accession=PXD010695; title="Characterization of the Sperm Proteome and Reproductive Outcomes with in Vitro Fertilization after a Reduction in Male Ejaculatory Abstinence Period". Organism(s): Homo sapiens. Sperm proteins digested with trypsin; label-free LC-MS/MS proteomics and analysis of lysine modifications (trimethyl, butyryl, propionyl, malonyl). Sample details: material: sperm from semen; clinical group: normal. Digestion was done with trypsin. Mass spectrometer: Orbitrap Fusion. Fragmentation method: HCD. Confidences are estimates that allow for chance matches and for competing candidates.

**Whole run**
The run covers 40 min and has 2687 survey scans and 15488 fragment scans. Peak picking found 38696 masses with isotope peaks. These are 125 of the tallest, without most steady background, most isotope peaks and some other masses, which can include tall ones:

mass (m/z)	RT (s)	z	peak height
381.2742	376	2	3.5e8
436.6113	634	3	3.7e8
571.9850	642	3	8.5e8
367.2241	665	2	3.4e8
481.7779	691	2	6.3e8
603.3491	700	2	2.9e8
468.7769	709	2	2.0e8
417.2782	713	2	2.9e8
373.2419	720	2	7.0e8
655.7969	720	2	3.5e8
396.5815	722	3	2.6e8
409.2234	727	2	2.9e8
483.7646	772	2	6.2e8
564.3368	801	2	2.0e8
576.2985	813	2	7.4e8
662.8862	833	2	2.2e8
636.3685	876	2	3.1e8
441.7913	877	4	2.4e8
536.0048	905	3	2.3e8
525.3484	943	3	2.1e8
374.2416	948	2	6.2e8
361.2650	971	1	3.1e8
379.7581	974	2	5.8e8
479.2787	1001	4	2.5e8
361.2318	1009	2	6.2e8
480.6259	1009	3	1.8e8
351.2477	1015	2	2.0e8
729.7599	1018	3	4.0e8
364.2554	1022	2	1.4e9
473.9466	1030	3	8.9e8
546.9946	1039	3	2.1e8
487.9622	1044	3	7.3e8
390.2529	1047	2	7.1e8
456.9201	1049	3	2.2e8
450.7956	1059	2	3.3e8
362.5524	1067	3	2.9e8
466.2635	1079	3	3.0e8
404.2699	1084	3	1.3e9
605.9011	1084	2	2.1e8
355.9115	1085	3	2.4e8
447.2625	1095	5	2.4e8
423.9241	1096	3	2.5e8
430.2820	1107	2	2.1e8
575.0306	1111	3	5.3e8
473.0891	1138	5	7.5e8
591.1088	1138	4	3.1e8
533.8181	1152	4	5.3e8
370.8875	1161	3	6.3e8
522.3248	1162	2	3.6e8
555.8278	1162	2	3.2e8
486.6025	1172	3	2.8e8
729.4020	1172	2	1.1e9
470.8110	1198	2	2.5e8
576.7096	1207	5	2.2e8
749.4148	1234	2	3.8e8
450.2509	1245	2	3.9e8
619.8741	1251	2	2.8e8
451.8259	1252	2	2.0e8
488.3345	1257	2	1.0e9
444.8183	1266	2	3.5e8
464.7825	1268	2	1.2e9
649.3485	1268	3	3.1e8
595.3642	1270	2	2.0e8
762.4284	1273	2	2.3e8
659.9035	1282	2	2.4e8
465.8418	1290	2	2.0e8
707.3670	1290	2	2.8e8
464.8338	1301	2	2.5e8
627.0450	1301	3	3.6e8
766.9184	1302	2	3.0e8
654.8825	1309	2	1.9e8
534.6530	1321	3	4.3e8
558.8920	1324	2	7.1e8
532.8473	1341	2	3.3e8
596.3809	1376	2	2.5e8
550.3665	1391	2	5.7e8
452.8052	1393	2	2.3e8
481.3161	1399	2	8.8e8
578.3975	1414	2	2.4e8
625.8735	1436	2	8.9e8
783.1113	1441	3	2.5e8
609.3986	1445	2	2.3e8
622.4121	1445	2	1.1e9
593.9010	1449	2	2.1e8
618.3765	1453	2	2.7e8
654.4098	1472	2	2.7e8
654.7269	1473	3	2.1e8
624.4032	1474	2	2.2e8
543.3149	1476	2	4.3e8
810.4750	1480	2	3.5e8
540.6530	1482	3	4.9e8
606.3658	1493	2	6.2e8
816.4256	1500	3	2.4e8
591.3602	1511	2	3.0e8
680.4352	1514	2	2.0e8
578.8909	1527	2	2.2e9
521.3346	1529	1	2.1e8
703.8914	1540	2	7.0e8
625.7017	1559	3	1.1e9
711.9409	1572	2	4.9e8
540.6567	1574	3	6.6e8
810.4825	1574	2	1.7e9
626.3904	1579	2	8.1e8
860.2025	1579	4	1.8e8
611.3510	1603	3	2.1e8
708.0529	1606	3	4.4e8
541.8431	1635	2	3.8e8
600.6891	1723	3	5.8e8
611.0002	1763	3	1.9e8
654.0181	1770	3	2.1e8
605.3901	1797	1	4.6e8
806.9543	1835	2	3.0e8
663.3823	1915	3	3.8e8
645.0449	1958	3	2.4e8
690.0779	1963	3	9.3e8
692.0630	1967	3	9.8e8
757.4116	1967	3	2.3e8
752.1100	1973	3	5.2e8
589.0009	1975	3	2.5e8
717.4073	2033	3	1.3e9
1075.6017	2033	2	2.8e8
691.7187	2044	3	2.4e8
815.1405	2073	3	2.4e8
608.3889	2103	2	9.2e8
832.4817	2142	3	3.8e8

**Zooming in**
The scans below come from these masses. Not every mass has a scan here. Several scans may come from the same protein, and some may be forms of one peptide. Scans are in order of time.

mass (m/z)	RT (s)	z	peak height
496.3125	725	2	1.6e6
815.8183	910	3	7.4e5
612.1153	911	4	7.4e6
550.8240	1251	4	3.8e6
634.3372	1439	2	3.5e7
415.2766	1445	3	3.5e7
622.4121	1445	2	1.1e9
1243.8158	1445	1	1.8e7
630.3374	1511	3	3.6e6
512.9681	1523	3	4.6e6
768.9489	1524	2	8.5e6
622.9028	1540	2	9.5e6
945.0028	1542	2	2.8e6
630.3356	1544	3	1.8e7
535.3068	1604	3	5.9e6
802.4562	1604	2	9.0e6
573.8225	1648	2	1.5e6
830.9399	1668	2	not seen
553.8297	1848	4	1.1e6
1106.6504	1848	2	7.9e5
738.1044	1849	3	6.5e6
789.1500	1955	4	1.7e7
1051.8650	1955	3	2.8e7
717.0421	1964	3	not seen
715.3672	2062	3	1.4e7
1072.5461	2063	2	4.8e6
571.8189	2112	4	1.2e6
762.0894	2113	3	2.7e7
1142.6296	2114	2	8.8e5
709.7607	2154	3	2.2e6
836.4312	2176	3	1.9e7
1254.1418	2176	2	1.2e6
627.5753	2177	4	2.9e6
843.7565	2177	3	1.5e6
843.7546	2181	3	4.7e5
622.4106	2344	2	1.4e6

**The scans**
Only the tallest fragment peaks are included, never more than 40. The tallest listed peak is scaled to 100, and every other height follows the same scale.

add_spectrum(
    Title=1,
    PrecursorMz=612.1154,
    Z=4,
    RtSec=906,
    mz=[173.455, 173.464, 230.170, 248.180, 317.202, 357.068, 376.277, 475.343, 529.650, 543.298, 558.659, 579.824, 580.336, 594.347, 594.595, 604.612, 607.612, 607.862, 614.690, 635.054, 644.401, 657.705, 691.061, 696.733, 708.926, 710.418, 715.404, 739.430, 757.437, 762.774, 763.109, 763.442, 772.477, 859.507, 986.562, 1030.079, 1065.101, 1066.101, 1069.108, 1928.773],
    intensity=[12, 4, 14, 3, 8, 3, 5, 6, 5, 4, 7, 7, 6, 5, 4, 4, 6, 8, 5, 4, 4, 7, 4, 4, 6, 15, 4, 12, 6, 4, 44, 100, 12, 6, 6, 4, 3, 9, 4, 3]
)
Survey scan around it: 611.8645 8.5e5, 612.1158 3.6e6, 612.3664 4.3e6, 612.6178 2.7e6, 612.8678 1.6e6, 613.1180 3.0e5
Identified fragments:
ion	m/z
cleaved tag	230.170
b1+	317.202
y1+	376.277
y2+	475.343
b8+++	529.650
b3+	543.298
b9+++	558.659
b6++	579.824
prec-H2O++++	607.612
prec-NH3++++	607.862
b11+++	614.690
y11+++	635.054
y8++	644.401
b12+++	657.705
y9++	708.926
y13+++	710.418
y5+	772.477
y6+	859.507
Likeliest peptide: [TMT6plex]-SPEK[TMT6plex]EEAK[TMT6plex]SPAEVK[TMT6plex] [99%]

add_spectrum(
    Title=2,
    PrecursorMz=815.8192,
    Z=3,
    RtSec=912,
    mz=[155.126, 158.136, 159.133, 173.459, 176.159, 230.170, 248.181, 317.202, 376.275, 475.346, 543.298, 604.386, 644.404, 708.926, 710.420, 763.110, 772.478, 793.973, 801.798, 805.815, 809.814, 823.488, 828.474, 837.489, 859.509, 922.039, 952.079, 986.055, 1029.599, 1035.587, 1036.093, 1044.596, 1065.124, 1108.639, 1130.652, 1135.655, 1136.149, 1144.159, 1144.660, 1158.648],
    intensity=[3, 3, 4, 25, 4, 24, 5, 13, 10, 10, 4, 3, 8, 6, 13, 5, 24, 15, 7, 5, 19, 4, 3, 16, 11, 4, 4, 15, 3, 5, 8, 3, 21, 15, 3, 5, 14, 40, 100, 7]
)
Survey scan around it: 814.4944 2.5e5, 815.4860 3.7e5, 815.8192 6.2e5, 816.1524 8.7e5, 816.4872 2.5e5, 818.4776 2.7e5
The same neutral mass as scan 1, in a different charge state and at about the same time. Shared peaks include scan 1's b3+, y1+, y2+, y5+, y6+, y8++, y9++ and y13+++.
Identified fragments:
ion	m/z
cleaved tag	230.170
b1+	317.202
y1+	376.275
y2+	475.346
b3+	543.298
y3+	604.386
y8++	644.404
y9++	708.926
y13+++	710.420
y5+	772.478
b8++	793.973
prec-H2O+++	809.814
b9-H2O++	828.474
b9++	837.489
y6+	859.509
y11++	952.079
b12++	986.055
b5+	1029.599
b13++	1035.587
b13++ isotope	1036.093
y13++	1065.124
a6+	1130.652
b6+	1158.648
Likeliest peptide: [TMT6plex]-SPEK[TMT6plex]EEAK[TMT6plex]SPAEVK[TMT6plex] [99%]

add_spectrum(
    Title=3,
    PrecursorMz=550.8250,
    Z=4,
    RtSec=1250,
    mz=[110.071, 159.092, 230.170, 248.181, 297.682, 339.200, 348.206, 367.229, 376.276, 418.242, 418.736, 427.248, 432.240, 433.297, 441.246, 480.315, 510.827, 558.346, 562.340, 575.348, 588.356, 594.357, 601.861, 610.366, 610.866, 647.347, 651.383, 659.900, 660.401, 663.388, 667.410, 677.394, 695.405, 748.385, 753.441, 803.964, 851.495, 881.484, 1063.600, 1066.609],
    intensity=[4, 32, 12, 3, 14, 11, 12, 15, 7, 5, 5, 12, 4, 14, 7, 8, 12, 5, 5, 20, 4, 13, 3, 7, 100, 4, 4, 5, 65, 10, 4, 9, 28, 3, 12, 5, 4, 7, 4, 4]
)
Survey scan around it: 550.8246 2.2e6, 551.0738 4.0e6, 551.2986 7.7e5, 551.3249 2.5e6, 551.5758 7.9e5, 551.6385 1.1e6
Identified fragments:
ion	m/z
H immonium	110.071
W immonium	159.092
cleaved tag	230.170
b3++	297.682
b4-H2O++	339.200
b4++	348.206
b1+	367.229
y1+	376.276
b5-H2O++	432.240
y2+	433.297
b5++	441.246
b2+	480.315
y5++	510.827
int. AEK[TMT6plex]	558.346
y3+	562.340
y6++	575.348
int. EK[TMT6plex]T	588.356
b3+	594.357
y7-H2O++	601.861
y7++	610.866
y8++	660.401
y4+	663.388
a4+	667.410
b4-H2O+	677.394
b4+	695.405
y9++	753.441
y10++	803.964
b5+	881.484
Likeliest peptide: [TMT6plex]-HINTWVAEK[TMT6plex]TEGK[TMT6plex] [99%]

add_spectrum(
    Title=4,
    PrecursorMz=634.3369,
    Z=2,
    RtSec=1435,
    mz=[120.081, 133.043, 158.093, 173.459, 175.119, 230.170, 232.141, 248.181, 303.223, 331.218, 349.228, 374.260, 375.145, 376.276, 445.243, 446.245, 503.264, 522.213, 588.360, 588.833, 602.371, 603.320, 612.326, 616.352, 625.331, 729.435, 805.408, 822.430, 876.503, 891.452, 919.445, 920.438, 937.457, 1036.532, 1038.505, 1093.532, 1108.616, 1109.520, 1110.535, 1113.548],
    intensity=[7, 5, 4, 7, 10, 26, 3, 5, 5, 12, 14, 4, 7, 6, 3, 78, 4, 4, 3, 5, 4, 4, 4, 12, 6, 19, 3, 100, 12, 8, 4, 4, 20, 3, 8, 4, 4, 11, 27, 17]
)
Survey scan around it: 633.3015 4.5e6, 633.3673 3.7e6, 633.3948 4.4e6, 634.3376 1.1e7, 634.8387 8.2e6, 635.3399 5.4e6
Identified fragments:
ion	m/z
F immonium	120.081
C(cam) immonium	133.043
y1-NH3+	158.093
y1+	175.119
cleaved tag	230.170
y2+	232.141
a1+	303.223
b1+	331.218
y3-NH3+	375.145
b2+	446.245
b3+	503.264
y4-NH3+	522.213
a4+	588.360
b4+	616.352
prec-H2O++	625.331
b5+	729.435
y7-NH3+	805.408
y7+	822.430
b6+	876.503
y8-NH3+	920.438
y8+	937.457
b7+	1036.532
Likeliest peptide: [TMT6plex]-TN[Deamidated]GILFC[Carbamidomethyl]GR [99%]

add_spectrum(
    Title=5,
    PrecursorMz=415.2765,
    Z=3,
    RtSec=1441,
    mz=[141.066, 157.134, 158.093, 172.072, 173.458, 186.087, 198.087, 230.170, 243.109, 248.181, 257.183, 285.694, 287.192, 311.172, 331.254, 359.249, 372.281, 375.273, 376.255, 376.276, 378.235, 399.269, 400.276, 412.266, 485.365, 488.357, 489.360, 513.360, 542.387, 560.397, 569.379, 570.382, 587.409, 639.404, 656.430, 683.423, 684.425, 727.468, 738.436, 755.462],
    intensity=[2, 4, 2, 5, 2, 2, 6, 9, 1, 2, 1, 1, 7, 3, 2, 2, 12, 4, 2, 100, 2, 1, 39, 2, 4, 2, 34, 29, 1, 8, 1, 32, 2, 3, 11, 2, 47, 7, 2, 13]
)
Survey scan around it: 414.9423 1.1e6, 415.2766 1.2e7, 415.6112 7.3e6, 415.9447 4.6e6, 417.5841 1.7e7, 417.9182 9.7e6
Identified fragments:
ion	m/z
int. NA-CO	158.093
int. GN	172.072
int. NA	186.087
cleaved tag	230.170
int. GNA	243.109
b1+	287.192
y1-NH3+	359.249
a2+	372.281
y1+	376.276
b2+	400.276
a3+	485.365
y2+	489.360
b3+	513.360
y3-H2O+	542.387
y3+	560.397
b4+	570.382
y4-H2O+	656.430
b5+	684.425
a6+	727.468
b6-NH3+	738.436
b6+	755.462
Likeliest peptide: [TMT6plex]-GILGNAIK[TMT6plex] [99%]

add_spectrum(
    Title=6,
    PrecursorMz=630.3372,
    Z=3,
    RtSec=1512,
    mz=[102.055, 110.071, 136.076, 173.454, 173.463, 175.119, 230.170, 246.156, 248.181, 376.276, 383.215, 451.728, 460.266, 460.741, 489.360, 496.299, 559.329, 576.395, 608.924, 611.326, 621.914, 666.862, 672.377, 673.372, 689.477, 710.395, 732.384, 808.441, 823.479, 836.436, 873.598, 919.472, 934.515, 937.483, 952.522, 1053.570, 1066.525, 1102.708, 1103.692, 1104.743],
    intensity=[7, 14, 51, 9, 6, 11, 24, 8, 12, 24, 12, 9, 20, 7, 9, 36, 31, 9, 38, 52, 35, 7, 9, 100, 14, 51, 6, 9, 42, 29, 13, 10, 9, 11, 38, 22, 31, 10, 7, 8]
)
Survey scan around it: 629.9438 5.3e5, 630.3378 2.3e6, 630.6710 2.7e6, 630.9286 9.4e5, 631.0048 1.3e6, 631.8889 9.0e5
Identified fragments:
ion	m/z
E immonium	102.055
H immonium	110.071
Y immonium	136.076
y1+	175.119
cleaved tag	230.170
y2+	246.156
y3+	383.215
y4+	496.299
b3+	559.329
y5+	611.326
b4+	673.372
y6+	710.395
a5+	808.441
y7+	823.479
b5+	836.436
b6-H2O+	919.472
y8-H2O+	934.515
b6+	937.483
y8+	952.522
y9+	1053.570
b7+	1066.525
Likeliest peptide: [TMT6plex]-TEVNYTQ[Deamidated]LVDLHAR [99%]

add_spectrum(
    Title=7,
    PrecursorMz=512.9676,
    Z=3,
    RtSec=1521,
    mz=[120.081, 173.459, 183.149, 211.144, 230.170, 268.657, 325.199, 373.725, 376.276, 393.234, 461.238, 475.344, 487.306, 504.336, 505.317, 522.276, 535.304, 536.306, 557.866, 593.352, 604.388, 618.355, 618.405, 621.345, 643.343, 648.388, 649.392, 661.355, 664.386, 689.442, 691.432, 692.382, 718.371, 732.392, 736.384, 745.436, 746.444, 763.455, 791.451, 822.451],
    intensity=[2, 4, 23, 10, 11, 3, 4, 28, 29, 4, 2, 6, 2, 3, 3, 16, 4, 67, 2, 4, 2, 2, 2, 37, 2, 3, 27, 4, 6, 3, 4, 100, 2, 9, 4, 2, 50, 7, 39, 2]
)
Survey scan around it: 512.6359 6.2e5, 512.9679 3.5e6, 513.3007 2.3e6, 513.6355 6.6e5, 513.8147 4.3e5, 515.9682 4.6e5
Identified fragments:
ion	m/z
int. PL-CO	183.149
int. PL	211.144
cleaved tag	230.170
y2++	268.657
y3++	325.199
y4++	373.725
y1+	376.276
b1+	393.234
b2+	522.276
y2+	536.306
a3+	593.352
b3+	621.345
y3+	649.392
a4+	664.386
b4+	692.382
y4+	746.444
a5+	763.455
b5+	791.451
Likeliest peptide: [TMT6plex]-YEVAVPLC[Carbamidomethyl]K[TMT6plex] [99%]

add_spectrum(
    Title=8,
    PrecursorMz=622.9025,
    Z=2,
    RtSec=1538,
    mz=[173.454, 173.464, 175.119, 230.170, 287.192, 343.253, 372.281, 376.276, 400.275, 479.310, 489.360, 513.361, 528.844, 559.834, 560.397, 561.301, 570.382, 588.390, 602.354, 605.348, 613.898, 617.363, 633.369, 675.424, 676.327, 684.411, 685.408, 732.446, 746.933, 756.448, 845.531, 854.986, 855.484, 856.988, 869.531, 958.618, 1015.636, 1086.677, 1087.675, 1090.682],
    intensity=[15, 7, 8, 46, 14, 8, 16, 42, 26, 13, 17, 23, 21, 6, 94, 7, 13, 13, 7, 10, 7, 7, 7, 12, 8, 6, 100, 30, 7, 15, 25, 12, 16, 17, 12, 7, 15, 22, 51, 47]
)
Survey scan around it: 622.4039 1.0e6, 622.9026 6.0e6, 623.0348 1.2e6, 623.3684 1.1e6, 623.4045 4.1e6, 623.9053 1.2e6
Relative to scan 5, the neutral mass is about 0.98 Da heavier. Shared peaks include that scan's b1+, b2+, b3+, b4+, y1+, y2+ and y3+. Shifted by that mass: scan 5's b5+ to 685.408, b6+ to 756.448.
Identified fragments:
ion	m/z
cleaved tag	230.170
b1+	287.192
a2+	372.281
y1+	376.276
b2+	400.275
y2+	489.360
b3+	513.361
y3+	560.397
b4+	570.382
prec-H2O++	613.898
y4+	675.424
b5+	685.408
y5+	732.446
b6+	756.448
y6+	845.531
b7+	869.531
y7+	958.618
Likeliest peptide: [TMT6plex]-GILGN[Deamidated]AIK[TMT6plex] [99%]

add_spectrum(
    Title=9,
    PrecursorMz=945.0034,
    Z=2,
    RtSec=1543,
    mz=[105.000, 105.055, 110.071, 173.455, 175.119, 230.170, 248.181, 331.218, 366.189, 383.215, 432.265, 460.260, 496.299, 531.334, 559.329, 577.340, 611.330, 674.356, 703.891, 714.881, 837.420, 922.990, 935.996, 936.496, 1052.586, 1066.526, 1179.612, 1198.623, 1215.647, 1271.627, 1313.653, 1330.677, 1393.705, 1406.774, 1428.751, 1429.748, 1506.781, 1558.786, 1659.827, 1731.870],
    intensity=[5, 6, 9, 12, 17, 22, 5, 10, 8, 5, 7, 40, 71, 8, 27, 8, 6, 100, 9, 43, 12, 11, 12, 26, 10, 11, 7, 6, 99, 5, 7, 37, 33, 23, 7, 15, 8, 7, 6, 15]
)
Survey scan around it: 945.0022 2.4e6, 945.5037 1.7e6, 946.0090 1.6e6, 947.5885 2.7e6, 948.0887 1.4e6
Same neutral mass as scan 6, at another charge. A modification may sit on another residue here, which would move the fragments between the two sites. Shared peaks include scan 6's b3+, b7+, y1+, y3+, y4+ and y5+.
Identified fragments:
ion	m/z
H immonium	110.071
y1+	175.119
cleaved tag	230.170
b1+	331.218
y3-NH3+	366.189
y3+	383.215
a2+	432.265
b2+	460.260
y4+	496.299
a3+	531.334
b3+	559.329
y5+	611.330
b4+	674.356
b5+	837.420
prec-H2O++	935.996
prec-NH3++	936.496
y9+	1052.586
b7+	1066.526
b8+	1179.612
y10-NH3+	1198.623
y10+	1215.647
y11-NH3+	1313.653
y11+	1330.677
b10+	1393.705
y12+	1429.748
b11+	1506.781
y13+	1558.786
Likeliest peptide: [TMT6plex]-TEVN[Deamidated]YTQLVDLHAR [99%]

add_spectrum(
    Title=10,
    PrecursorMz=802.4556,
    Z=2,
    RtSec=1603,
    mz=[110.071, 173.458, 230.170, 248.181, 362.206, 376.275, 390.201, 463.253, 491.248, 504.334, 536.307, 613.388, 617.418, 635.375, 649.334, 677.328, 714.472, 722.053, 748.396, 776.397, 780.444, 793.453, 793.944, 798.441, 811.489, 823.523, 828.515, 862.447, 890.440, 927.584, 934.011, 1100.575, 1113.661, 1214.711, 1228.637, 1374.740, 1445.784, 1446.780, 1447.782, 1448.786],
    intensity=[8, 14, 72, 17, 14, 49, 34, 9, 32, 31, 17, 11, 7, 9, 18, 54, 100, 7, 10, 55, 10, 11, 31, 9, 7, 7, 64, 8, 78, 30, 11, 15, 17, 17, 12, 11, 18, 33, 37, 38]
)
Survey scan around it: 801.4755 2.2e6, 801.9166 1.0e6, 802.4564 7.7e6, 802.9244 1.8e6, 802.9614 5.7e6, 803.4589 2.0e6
Identified fragments:
ion	m/z
cleaved tag	230.170
a1+	362.206
y1+	376.275
b1+	390.201
a2+	463.253
b2+	491.248
y2+	504.334
y3+	617.418
a3+	649.334
b3+	677.328
y4+	714.472
b4+	776.397
prec-H2O++	793.453
prec-NH3++	793.944
y5-NH3+	811.489
y5+	828.515
a5+	862.447
b5+	890.440
y6+	927.584
b7+	1100.575
y7+	1113.661
y8+	1214.711
b8+	1228.637
Likeliest peptide: [TMT6plex]-C[Carbamidomethyl]TWVNPLQK[TMT6plex] [99%]

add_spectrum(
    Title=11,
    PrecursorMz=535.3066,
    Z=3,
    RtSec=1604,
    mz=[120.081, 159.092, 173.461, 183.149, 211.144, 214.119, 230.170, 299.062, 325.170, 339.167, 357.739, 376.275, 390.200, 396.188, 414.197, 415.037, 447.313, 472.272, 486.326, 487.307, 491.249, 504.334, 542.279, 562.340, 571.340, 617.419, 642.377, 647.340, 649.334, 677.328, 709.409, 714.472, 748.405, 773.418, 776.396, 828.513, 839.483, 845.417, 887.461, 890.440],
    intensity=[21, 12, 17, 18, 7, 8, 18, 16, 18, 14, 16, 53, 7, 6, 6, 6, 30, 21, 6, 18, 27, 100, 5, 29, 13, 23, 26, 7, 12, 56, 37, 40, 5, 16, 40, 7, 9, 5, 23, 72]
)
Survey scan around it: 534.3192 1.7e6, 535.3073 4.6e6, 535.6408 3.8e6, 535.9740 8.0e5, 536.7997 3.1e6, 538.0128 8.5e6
The same neutral mass as scan 10, at another charge and at about the same time. Shared peaks include scan 10's b3+, b4+, b5+, y1+, y2+, y3+, y4+ and y5+.
Identified fragments:
ion	m/z
W immonium	159.092
int. PL-CO	183.149
int. PL	211.144
int. VN	214.119
cleaved tag	230.170
y4++	357.739
y1+	376.275
b1+	390.200
y2-H2O+	486.326
y2-NH3+	487.307
b2+	491.249
y2+	504.334
y3+	617.419
a3+	649.334
b3+	677.328
y4+	714.472
a4+	748.405
b4+	776.396
y5+	828.513
b5+	890.440
Likeliest peptide: [TMT6plex]-C[Carbamidomethyl]TWVNPLQK[TMT6plex] [99%]

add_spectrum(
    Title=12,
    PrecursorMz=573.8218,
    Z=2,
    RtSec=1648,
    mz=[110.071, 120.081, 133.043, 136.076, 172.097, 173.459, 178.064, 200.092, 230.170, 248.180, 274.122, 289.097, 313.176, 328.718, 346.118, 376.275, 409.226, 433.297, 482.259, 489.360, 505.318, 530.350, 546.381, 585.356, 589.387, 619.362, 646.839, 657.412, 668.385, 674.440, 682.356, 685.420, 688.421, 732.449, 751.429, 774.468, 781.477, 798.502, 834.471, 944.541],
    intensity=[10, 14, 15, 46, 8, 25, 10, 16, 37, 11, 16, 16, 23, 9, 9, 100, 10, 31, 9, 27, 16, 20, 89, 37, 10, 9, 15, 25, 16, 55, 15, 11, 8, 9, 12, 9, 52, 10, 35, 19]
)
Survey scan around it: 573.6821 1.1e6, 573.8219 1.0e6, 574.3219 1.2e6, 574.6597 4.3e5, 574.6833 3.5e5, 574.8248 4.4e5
Identified fragments: -
Likeliest peptide: no confident match

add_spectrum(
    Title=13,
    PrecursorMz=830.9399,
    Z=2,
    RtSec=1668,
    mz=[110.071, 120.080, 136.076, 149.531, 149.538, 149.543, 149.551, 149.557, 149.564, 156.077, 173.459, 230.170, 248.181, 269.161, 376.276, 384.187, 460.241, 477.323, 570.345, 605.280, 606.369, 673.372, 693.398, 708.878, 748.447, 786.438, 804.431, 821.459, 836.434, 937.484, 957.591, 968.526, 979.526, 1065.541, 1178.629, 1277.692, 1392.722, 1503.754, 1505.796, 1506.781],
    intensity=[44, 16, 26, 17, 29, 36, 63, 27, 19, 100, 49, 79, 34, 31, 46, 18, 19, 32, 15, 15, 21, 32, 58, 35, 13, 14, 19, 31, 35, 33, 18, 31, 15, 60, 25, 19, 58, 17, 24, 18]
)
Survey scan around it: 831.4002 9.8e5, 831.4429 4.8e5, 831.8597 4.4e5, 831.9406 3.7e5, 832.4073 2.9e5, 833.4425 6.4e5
Relative to scan 6, this peptide measures about 228.12 Da lighter. The peaks in common include scan 6's b4+, b5+ and b6+.
Identified fragments:
ion	m/z
H immonium	110.071
Y immonium	136.076
y1+	156.077
cleaved tag	230.170
y2+	269.161
y3+	384.187
b4+	673.372
b5+	836.434
b6+	937.484
b7+	1065.541
b8+	1178.629
b9+	1277.692
b10+	1392.722
b11+	1505.796
Likeliest peptide: [TMT6plex]-TEVNYTQLVDLH [99%]

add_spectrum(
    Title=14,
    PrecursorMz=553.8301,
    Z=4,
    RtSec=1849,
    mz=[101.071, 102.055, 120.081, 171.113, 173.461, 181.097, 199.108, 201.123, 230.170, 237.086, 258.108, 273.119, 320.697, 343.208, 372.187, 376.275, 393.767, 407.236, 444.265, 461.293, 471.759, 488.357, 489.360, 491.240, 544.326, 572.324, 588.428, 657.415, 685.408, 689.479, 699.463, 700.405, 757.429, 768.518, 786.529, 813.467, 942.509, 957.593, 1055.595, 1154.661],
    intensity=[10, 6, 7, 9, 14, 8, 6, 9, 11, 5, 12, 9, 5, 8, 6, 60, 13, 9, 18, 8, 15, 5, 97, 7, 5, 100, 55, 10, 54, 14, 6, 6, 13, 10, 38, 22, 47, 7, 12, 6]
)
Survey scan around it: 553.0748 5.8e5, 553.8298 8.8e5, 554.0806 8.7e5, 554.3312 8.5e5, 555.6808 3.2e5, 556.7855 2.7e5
Identified fragments:
ion	m/z
Q immonium	101.071
E immonium	102.055
int. PT-CO	171.113
int. PT-H2O	181.097
int. PT	199.108
int. VT	201.123
cleaved tag	230.170
int. QE	258.108
int. TGN	273.119
int. VTGN	372.187
y1+	376.275
y5++	393.767
b2+	444.265
y2+	489.360
a3+	544.326
b3+	572.324
y3+	588.428
a4+	657.415
b4+	685.408
y4+	689.479
y5-H2O+	768.518
y5+	786.529
b5+	813.467
b6+	942.509
y7+	957.593
b7+	1055.595
b8+	1154.661
Likeliest peptide: [TMT6plex]-VDQIQEIVTGNPTVIK[TMT6plex] [99%]

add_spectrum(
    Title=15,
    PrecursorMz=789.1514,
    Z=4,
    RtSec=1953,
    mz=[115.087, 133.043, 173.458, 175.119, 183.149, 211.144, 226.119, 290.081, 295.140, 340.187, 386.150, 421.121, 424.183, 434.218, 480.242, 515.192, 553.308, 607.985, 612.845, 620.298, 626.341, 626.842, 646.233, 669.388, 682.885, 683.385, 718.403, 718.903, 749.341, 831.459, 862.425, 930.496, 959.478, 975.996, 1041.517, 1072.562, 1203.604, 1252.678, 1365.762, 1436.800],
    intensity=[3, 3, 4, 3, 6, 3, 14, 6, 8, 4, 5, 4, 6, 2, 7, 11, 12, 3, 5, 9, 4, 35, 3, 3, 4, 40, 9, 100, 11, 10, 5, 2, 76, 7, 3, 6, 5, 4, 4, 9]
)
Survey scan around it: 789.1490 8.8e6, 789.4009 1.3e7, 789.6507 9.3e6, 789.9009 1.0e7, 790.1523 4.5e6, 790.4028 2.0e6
Identified fragments:
ion	m/z
C(cam) immonium	133.043
y1+	175.119
int. IP-CO	183.149
int. IP	211.144
int. PQ	226.119
int. C[Carbamidomethyl]E	290.081
int. PIE	340.187
int. PQC[Carbamidomethyl]	386.150
int. C[Carbamidomethyl]EM	421.121
y3+	434.218
y7++	480.242
int. PQC[Carbamidomethyl]E	515.192
b6++	553.308
y4+	620.298
b7++	626.842
int. PQC[Carbamidomethyl]EM	646.233
b8++	683.385
b9++	718.903
y5+	749.341
b11++	831.459
y6+	862.425
y7+	959.478
b13++	975.996
b14++	1041.517
y8+	1072.562
y9+	1203.604
b7+	1252.678
b8+	1365.762
b9+	1436.800
Likeliest peptide: [TMT6plex]-K[TMT6plex]C[Carbamidomethyl]GETAFIAPQC[Carbamidomethyl]EMIPIEWVC[Carbamidomethyl]R [99%]

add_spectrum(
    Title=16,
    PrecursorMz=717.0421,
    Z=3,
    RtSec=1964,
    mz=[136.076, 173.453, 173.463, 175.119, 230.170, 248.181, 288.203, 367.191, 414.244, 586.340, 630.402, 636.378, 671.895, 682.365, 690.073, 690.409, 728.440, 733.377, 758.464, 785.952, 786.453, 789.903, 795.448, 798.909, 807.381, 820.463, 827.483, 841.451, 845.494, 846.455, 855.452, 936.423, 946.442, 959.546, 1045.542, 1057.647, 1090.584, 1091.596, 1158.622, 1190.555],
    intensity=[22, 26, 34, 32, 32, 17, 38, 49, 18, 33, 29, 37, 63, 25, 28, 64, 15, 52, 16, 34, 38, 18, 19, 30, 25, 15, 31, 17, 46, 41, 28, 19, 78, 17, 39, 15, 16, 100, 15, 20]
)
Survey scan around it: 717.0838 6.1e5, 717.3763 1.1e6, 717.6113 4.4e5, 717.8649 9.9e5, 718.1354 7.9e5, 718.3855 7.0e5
Identified fragments:
ion	m/z
y1+	175.119
cleaved tag	230.170
y2+	288.203
b3+	586.340
b4+	733.377
b5+	846.455
y8+	946.442
b6+	959.546
b7+	1090.584
Likeliest peptide: [TMT6plex]-ELNM[Oxidation]IIMLPDETTDLR [99%]

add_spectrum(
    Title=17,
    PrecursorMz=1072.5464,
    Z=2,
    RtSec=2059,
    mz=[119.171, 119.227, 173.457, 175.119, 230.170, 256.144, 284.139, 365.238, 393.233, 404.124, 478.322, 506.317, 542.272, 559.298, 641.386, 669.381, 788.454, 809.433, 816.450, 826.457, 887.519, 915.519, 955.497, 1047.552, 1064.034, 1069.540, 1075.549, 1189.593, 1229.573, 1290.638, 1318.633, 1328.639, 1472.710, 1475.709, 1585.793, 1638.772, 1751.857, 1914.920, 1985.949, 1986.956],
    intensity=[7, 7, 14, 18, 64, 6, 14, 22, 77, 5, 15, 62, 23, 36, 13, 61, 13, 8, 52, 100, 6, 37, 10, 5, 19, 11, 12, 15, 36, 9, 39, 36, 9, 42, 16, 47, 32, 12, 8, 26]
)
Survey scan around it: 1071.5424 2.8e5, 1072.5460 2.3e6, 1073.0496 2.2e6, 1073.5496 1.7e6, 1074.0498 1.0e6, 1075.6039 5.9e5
Identified fragments:
ion	m/z
y1+	175.119
cleaved tag	230.170
int. PW-CO	256.144
int. PW	284.139
a1+	365.238
b1+	393.233
int. C[Carbamidomethyl]NE	404.124
a2+	478.322
b2+	506.317
y4-NH3+	542.272
y4+	559.298
a3+	641.386
b3+	669.381
a4+	788.454
y7-NH3+	809.433
b4+	816.450
y7+	826.457
a5+	887.519
b5+	915.519
y8+	955.497
a6+	1047.552
prec-NH3++	1064.034
y9+	1069.540
b6+	1075.549
b7+	1189.593
y10+	1229.573
a8+	1290.638
b8+	1318.633
y11+	1328.639
b10+	1472.710
y12+	1475.709
b11+	1585.793
y13+	1638.772
y14+	1751.857
Likeliest peptide: [TMT6plex]-YLYFVC[Carbamidomethyl]NEPGLPWTR [99%]

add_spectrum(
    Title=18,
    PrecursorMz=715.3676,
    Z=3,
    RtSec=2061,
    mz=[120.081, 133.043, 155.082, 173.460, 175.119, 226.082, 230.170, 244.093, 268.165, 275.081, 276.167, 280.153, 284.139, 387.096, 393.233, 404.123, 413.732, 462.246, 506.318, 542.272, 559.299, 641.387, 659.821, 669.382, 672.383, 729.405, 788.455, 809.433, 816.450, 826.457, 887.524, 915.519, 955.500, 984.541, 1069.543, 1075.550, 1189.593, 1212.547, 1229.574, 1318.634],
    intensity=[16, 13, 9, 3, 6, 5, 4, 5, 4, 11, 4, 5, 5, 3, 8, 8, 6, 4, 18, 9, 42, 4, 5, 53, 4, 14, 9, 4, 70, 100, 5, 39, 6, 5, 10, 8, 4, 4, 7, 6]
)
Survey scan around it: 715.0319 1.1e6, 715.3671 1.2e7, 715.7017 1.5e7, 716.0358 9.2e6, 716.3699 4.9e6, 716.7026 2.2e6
The same neutral mass as scan 17, at another charge and at about the same time. Shared peaks include that scan's b7+, b8+, y1+, y4+, y7+, y8+, y9+ and y10+.
Identified fragments:
ion	m/z
F immonium	120.081
C(cam) immonium	133.043
int. PG	155.082
y1+	175.119
int. NE-H2O	226.082
cleaved tag	230.170
int. NE	244.093
int. PGL	268.165
int. C[Carbamidomethyl]N	275.081
y2+	276.167
y4++	280.153
int. PW	284.139
b1+	393.233
int. C[Carbamidomethyl]NE	404.123
y7++	413.732
y3+	462.246
b2+	506.318
y4-NH3+	542.272
y4+	559.299
a3+	641.387
b3+	669.382
y5+	672.383
y6+	729.405
a4+	788.455
y7-NH3+	809.433
b4+	816.450
y7+	826.457
a5+	887.524
b5+	915.519
y8+	955.500
y9+	1069.543
b6+	1075.550
b7+	1189.593
y10-NH3+	1212.547
y10+	1229.574
b8+	1318.634
Likeliest peptide: [TMT6plex]-YLYFVC[Carbamidomethyl]NEPGLPWTR [99%]

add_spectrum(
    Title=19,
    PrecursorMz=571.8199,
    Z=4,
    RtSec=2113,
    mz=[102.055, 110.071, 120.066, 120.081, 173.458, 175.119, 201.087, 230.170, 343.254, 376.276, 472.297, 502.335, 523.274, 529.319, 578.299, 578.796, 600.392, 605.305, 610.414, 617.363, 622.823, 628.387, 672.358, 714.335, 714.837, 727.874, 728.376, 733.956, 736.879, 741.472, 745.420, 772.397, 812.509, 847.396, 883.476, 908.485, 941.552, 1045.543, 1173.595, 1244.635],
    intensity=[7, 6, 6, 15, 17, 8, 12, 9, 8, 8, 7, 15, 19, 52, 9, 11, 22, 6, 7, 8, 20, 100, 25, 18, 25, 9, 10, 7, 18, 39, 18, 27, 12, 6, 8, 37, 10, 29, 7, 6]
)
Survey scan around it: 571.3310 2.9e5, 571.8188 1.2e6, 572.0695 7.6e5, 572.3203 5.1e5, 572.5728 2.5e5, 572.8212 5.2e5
Identified fragments:
ion	m/z
E immonium	102.055
H immonium	110.071
y1+	175.119
int. AE	201.087
cleaved tag	230.170
b1+	343.254
b2+	472.297
y4+	502.335
y8++	523.274
b3+	529.319
y9-H2O++	578.299
y9-NH3++	578.796
a4+	600.392
y5+	617.363
y10++	622.823
b4+	628.387
y11++	672.358
y12-H2O++	727.874
y12-H2O++ isotope	728.376
y12++	736.879
b5+	741.472
y6+	745.420
y13++	772.397
b6+	812.509
y7+	908.485
b7+	941.552
y8+	1045.543
y9+	1173.595
y10+	1244.635
Likeliest peptide: [TMT6plex]-LEGVLAEVAQHYQDTLIR [99%]

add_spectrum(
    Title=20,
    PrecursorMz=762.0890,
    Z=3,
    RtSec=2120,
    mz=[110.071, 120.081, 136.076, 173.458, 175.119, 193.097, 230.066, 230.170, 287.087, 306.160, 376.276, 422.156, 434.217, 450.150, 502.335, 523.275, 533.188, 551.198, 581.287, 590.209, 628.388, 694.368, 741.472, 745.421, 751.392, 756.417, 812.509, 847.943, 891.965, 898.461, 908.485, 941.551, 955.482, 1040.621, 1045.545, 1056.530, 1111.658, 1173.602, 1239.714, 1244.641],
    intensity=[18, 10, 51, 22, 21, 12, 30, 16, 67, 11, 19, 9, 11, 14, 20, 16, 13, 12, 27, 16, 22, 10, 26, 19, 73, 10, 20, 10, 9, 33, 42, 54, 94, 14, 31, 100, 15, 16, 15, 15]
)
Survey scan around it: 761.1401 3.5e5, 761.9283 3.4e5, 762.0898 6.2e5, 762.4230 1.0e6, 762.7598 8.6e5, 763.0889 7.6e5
Same neutral mass as scan 19, at another charge and at about the same time. Shared peaks include that scan's y1+, y4+, y6+, y7+, y8+, y8++, y9+ and y10+.
Identified fragments:
ion	m/z
H immonium	110.071
Y immonium	136.076
y1+	175.119
cleaved tag	230.170
y4+	502.335
y8++	523.275
b4+	628.388
b5+	741.472
y6+	745.421
prec-NH3+++	756.417
b6+	812.509
b14++	891.965
y7+	908.485
b7+	941.551
b8+	1040.621
y8+	1045.545
b9+	1111.658
y9+	1173.602
b10+	1239.714
y10+	1244.641
Likeliest peptide: [TMT6plex]-LEGVLAEVAQHYQDTLIR [99%]

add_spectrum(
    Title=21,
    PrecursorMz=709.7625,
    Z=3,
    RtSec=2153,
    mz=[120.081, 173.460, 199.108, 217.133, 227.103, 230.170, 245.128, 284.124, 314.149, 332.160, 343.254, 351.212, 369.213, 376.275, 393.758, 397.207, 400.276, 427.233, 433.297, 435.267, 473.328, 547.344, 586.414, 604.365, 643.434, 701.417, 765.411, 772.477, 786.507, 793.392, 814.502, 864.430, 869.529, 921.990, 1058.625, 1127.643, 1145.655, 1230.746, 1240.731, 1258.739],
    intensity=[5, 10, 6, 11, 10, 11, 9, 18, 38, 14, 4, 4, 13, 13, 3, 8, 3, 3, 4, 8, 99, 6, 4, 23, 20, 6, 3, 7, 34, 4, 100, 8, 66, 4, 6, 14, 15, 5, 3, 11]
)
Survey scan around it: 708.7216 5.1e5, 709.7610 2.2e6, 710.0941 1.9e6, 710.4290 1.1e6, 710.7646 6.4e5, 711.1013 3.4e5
Identified fragments:
ion	m/z
F immonium	120.081
int. PE-CO	199.108
int. PF-CO	217.133
int. PE	227.103
cleaved tag	230.170
int. PF	245.128
int. PEG	284.124
int. PFS-H2O	314.149
int. PFS	332.160
b1+	343.254
y1+	376.275
int. LPEG	397.207
b2+	400.276
y6++	435.267
y2+	473.328
b3+	547.344
y3+	586.414
b4+	604.365
y4+	643.434
b5+	701.417
y5+	772.477
a6+	786.507
b6+	814.502
y6+	869.529
b8+	1058.625
b9-H2O+	1127.643
b9+	1145.655
a10+	1230.746
b10-H2O+	1240.731
b10+	1258.739
Likeliest peptide: [TMT6plex]-IGFGPIPFSLPEGLPK[TMT6plex] [99%]

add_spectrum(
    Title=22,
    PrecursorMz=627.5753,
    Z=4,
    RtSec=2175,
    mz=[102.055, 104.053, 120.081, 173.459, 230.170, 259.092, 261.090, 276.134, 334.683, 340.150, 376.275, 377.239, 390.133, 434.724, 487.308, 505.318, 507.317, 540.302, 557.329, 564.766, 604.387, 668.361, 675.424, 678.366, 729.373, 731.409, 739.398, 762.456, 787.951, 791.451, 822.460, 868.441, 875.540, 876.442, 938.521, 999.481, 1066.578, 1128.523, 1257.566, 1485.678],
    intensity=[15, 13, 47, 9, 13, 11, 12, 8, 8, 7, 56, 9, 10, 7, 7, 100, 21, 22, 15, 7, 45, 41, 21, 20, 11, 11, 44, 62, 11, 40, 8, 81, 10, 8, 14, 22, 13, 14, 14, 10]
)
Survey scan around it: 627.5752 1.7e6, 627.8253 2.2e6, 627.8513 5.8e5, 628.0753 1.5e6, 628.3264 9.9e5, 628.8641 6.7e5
Identified fragments:
ion	m/z
E immonium	102.055
M immonium	104.053
F immonium	120.081
cleaved tag	230.170
int. EE	259.092
int. EM	261.090
y1+	376.275
b1+	377.239
int. EME	390.133
y2-H2O+	487.308
y2+	505.318
b2+	540.302
y3+	604.387
b3+	668.361
y4+	675.424
b4+	739.398
y5+	762.456
b5+	868.441
y6+	875.540
y13-NH3++	876.442
b6+	999.481
b7+	1128.523
b8+	1257.566
b10+	1485.678
Likeliest peptide: [TMT6plex]-FYQAEMEELDFISAVEK[TMT6plex] [99%]

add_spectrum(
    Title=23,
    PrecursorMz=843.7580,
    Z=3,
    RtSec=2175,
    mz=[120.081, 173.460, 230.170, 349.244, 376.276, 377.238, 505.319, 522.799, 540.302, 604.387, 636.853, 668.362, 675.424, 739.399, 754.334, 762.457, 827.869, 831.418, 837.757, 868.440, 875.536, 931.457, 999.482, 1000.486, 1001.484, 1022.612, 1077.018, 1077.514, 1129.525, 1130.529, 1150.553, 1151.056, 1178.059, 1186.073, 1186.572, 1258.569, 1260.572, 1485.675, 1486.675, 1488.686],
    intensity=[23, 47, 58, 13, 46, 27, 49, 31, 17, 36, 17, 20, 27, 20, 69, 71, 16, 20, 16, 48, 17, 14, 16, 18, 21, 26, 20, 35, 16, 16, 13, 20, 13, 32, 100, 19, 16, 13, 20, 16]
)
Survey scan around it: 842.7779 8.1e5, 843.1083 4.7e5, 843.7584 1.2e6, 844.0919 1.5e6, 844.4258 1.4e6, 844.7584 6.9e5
Relative to scan 22, this peptide measures about 21.98 Da heavier. The peaks in common include that scan's b5+, b6+, y1+, y2+, y3+, y4+, y5+ and y6+.
Identified fragments:
ion	m/z
F immonium	120.081
cleaved tag	230.170
a1+	349.244
y1+	376.276
b1+	377.238
y2+	505.319
b2+	540.302
y3+	604.387
y9++	636.853
b3+	668.362
y4+	675.424
b4+	739.399
y5+	762.457
y12++	831.418
prec-H2O+++	837.757
b5+	868.440
y6+	875.536
y14++	931.457
b6+	999.482
b6+ isotope	1000.486
b6+ 2nd isotope	1001.484
y7+	1022.612
y16++	1077.018
y16++ isotope	1077.514
Likeliest peptide: [TMT6plex]-FYQAEMEELDFISAVEK[TMT6plex] with a sodium ion in place of a proton (+21.982 Da) (unlocalised) [90%]

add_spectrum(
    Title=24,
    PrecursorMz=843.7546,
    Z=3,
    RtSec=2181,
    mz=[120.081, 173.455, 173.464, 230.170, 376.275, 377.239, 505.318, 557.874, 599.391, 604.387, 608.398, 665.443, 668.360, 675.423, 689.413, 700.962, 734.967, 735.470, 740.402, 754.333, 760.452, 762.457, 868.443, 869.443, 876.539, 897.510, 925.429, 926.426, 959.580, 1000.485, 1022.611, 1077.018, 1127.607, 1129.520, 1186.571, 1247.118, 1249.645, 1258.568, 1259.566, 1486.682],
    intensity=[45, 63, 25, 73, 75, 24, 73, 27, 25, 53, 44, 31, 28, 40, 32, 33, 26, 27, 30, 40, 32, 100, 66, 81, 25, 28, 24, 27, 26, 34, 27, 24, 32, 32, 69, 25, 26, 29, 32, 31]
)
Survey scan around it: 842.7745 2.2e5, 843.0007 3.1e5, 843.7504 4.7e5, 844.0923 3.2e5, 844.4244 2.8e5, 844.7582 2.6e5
The same precursor as scan 23 and at about the same time. A modification may sit on another residue here, which would move the fragments between the two sites. Recurring here: that scan's b5+, y1+, y2+, y3+, y4+, y5+, y7+ and y16++.
Identified fragments:
ion	m/z
F immonium	120.081
cleaved tag	230.170
y1+	376.275
b1+	377.239
y2+	505.318
y3+	604.387
b3+	668.360
y4+	675.423
y5+	762.457
b5+	868.443
y7+	1022.611
y16++	1077.018
Likeliest peptide: [TMT6plex]-FYQAEMEELDFISAVEK[TMT6plex], carrying a sodium ion in place of a proton (+21.982 Da) at an undetermined site [90%]

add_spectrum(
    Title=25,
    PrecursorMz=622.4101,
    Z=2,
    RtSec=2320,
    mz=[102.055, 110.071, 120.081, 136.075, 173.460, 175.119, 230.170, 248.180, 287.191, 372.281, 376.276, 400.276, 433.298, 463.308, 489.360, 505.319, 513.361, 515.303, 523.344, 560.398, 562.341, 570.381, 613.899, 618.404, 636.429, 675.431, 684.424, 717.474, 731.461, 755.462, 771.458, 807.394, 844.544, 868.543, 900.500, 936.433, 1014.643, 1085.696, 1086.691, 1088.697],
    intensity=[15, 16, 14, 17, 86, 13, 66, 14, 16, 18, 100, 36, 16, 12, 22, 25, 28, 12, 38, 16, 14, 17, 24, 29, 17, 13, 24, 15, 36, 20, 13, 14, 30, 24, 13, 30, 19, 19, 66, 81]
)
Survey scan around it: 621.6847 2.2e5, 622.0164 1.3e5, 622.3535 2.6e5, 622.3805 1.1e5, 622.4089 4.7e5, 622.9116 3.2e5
The same neutral mass as scan 5, at another charge, but 15 min later. The peaks in common include that scan's b2+, b3+, b4+, b5+, b6+, y1+, y2+ and y3+.
Identified fragments:
ion	m/z
cleaved tag	230.170
b1+	287.191
a2+	372.281
y1+	376.276
b2+	400.276
y2+	489.360
b3+	513.361
y3+	560.398
b4+	570.381
prec-NH3++	613.899
b5+	684.424
y5+	731.461
b6+	755.462
y6+	844.544
b7+	868.543
Likeliest peptide: [TMT6plex]-GILGNAIK[TMT6plex] [99%]

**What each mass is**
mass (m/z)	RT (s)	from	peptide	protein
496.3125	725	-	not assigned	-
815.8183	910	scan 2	[TMT6plex]-SPEK[TMT6plex]EEAK[TMT6plex]SPAEVK[TMT6plex]	NEFH
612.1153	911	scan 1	[TMT6plex]-SPEK[TMT6plex]EEAK[TMT6plex]SPAEVK[TMT6plex]	NEFH
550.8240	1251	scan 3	[TMT6plex]-HINTWVAEK[TMT6plex]TEGK[TMT6plex]	SERPINB6
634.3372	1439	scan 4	[TMT6plex]-TN[Deamidated]GILFC[Carbamidomethyl]GR	SERPINB6
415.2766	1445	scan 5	[TMT6plex]-GILGNAIK[TMT6plex]	GPX4
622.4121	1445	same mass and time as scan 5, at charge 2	[TMT6plex]-GILGNAIK[TMT6plex]	GPX4
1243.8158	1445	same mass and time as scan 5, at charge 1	[TMT6plex]-GILGNAIK[TMT6plex]	GPX4
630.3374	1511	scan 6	[TMT6plex]-TEVNYTQ[Deamidated]LVDLHAR	GPX4
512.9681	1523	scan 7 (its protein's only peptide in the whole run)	[TMT6plex]-YEVAVPLC[Carbamidomethyl]K[TMT6plex]	KLC1 (or a close relative) (rests on one peptide)
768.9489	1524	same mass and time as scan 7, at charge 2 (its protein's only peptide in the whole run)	[TMT6plex]-YEVAVPLC[Carbamidomethyl]K[TMT6plex]	KLC1 (or a close relative) (rests on one peptide)
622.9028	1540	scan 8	[TMT6plex]-GILGN[Deamidated]AIK[TMT6plex]	GPX4
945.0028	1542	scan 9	[TMT6plex]-TEVN[Deamidated]YTQLVDLHAR	GPX4
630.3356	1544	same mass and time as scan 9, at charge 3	[TMT6plex]-TEVN[Deamidated]YTQLVDLHAR	GPX4
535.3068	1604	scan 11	[TMT6plex]-C[Carbamidomethyl]TWVNPLQK[TMT6plex]	RSPH6A
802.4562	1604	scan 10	[TMT6plex]-C[Carbamidomethyl]TWVNPLQK[TMT6plex]	RSPH6A
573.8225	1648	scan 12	not assigned	-
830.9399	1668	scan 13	[TMT6plex]-TEVNYTQLVDLH	GPX4
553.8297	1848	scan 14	[TMT6plex]-VDQIQEIVTGNPTVIK[TMT6plex]	IQGAP1
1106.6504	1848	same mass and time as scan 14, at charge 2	[TMT6plex]-VDQIQEIVTGNPTVIK[TMT6plex]	IQGAP1
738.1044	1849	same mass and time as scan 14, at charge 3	[TMT6plex]-VDQIQEIVTGNPTVIK[TMT6plex]	IQGAP1
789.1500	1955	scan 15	[TMT6plex]-K[TMT6plex]C[Carbamidomethyl]GETAFIAPQC[Carbamidomethyl]EMIPIEWVC[Carbamidomethyl]R	PAICS
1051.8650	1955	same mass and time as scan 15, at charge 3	[TMT6plex]-K[TMT6plex]C[Carbamidomethyl]GETAFIAPQC[Carbamidomethyl]EMIPIEWVC[Carbamidomethyl]R	PAICS
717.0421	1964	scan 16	[TMT6plex]-ELNM[Oxidation]IIMLPDETTDLR	SERPINB6
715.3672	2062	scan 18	[TMT6plex]-YLYFVC[Carbamidomethyl]NEPGLPWTR	RSPH6A
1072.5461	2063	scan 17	[TMT6plex]-YLYFVC[Carbamidomethyl]NEPGLPWTR	RSPH6A
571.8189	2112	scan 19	[TMT6plex]-LEGVLAEVAQHYQDTLIR	IQGAP1
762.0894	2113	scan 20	[TMT6plex]-LEGVLAEVAQHYQDTLIR	IQGAP1
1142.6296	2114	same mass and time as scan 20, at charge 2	[TMT6plex]-LEGVLAEVAQHYQDTLIR	IQGAP1
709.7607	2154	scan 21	[TMT6plex]-IGFGPIPFSLPEGLPK[TMT6plex]	NEFH
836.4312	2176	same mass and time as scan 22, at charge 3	[TMT6plex]-FYQAEMEELDFISAVEK[TMT6plex]	SERPINB6
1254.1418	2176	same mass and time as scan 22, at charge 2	[TMT6plex]-FYQAEMEELDFISAVEK[TMT6plex]	SERPINB6
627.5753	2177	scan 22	[TMT6plex]-FYQAEMEELDFISAVEK[TMT6plex]	SERPINB6
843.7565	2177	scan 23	[TMT6plex]-FYQAEMEELDFISAVEK[TMT6plex] plus a sodium ion in place of a proton (+21.982 Da), site not determined	SERPINB6
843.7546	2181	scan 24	[TMT6plex]-FYQAEMEELDFISAVEK[TMT6plex] + a sodium ion in place of a proton (+21.982 Da) (site open)	SERPINB6
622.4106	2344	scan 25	[TMT6plex]-GILGNAIK[TMT6plex]	GPX4

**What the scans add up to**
- Scans 1, 2 and 21: 2 peptides of Neurofilament heavy polypeptide (NEFH, P12036). These scans cover residues 413-428 and 532-545 of its 1020 residues.
- Scans 3, 4, 16, 22, 23 and 24: 4 peptides of Serpin B6 (SERPINB6, P35237). These scans cover residues 113-129, 133-145, 227-242 and 364-372 of its 376 residues.
- Scans 5, 6, 8, 9, 13 and 25: 3 peptides of Phospholipid hydroperoxide glutathione peroxidase GPX4 (GPX4, P36969). These scans cover residues 76-89 and 155-162 of its 197 residues.
- Scans 10, 11, 17 and 18: 2 peptides of Radial spoke head protein 6 homolog A (RSPH6A, Q9H0K4). These scans cover residues 426-440 and 554-562 of its 717 residues.
- Scans 14, 19 and 20: 2 peptides of Ras GTPase-activating-like protein IQGAP1 (IQGAP1, P46940). These scans cover residues 568-585 and 1038-1053 of its 1657 residues.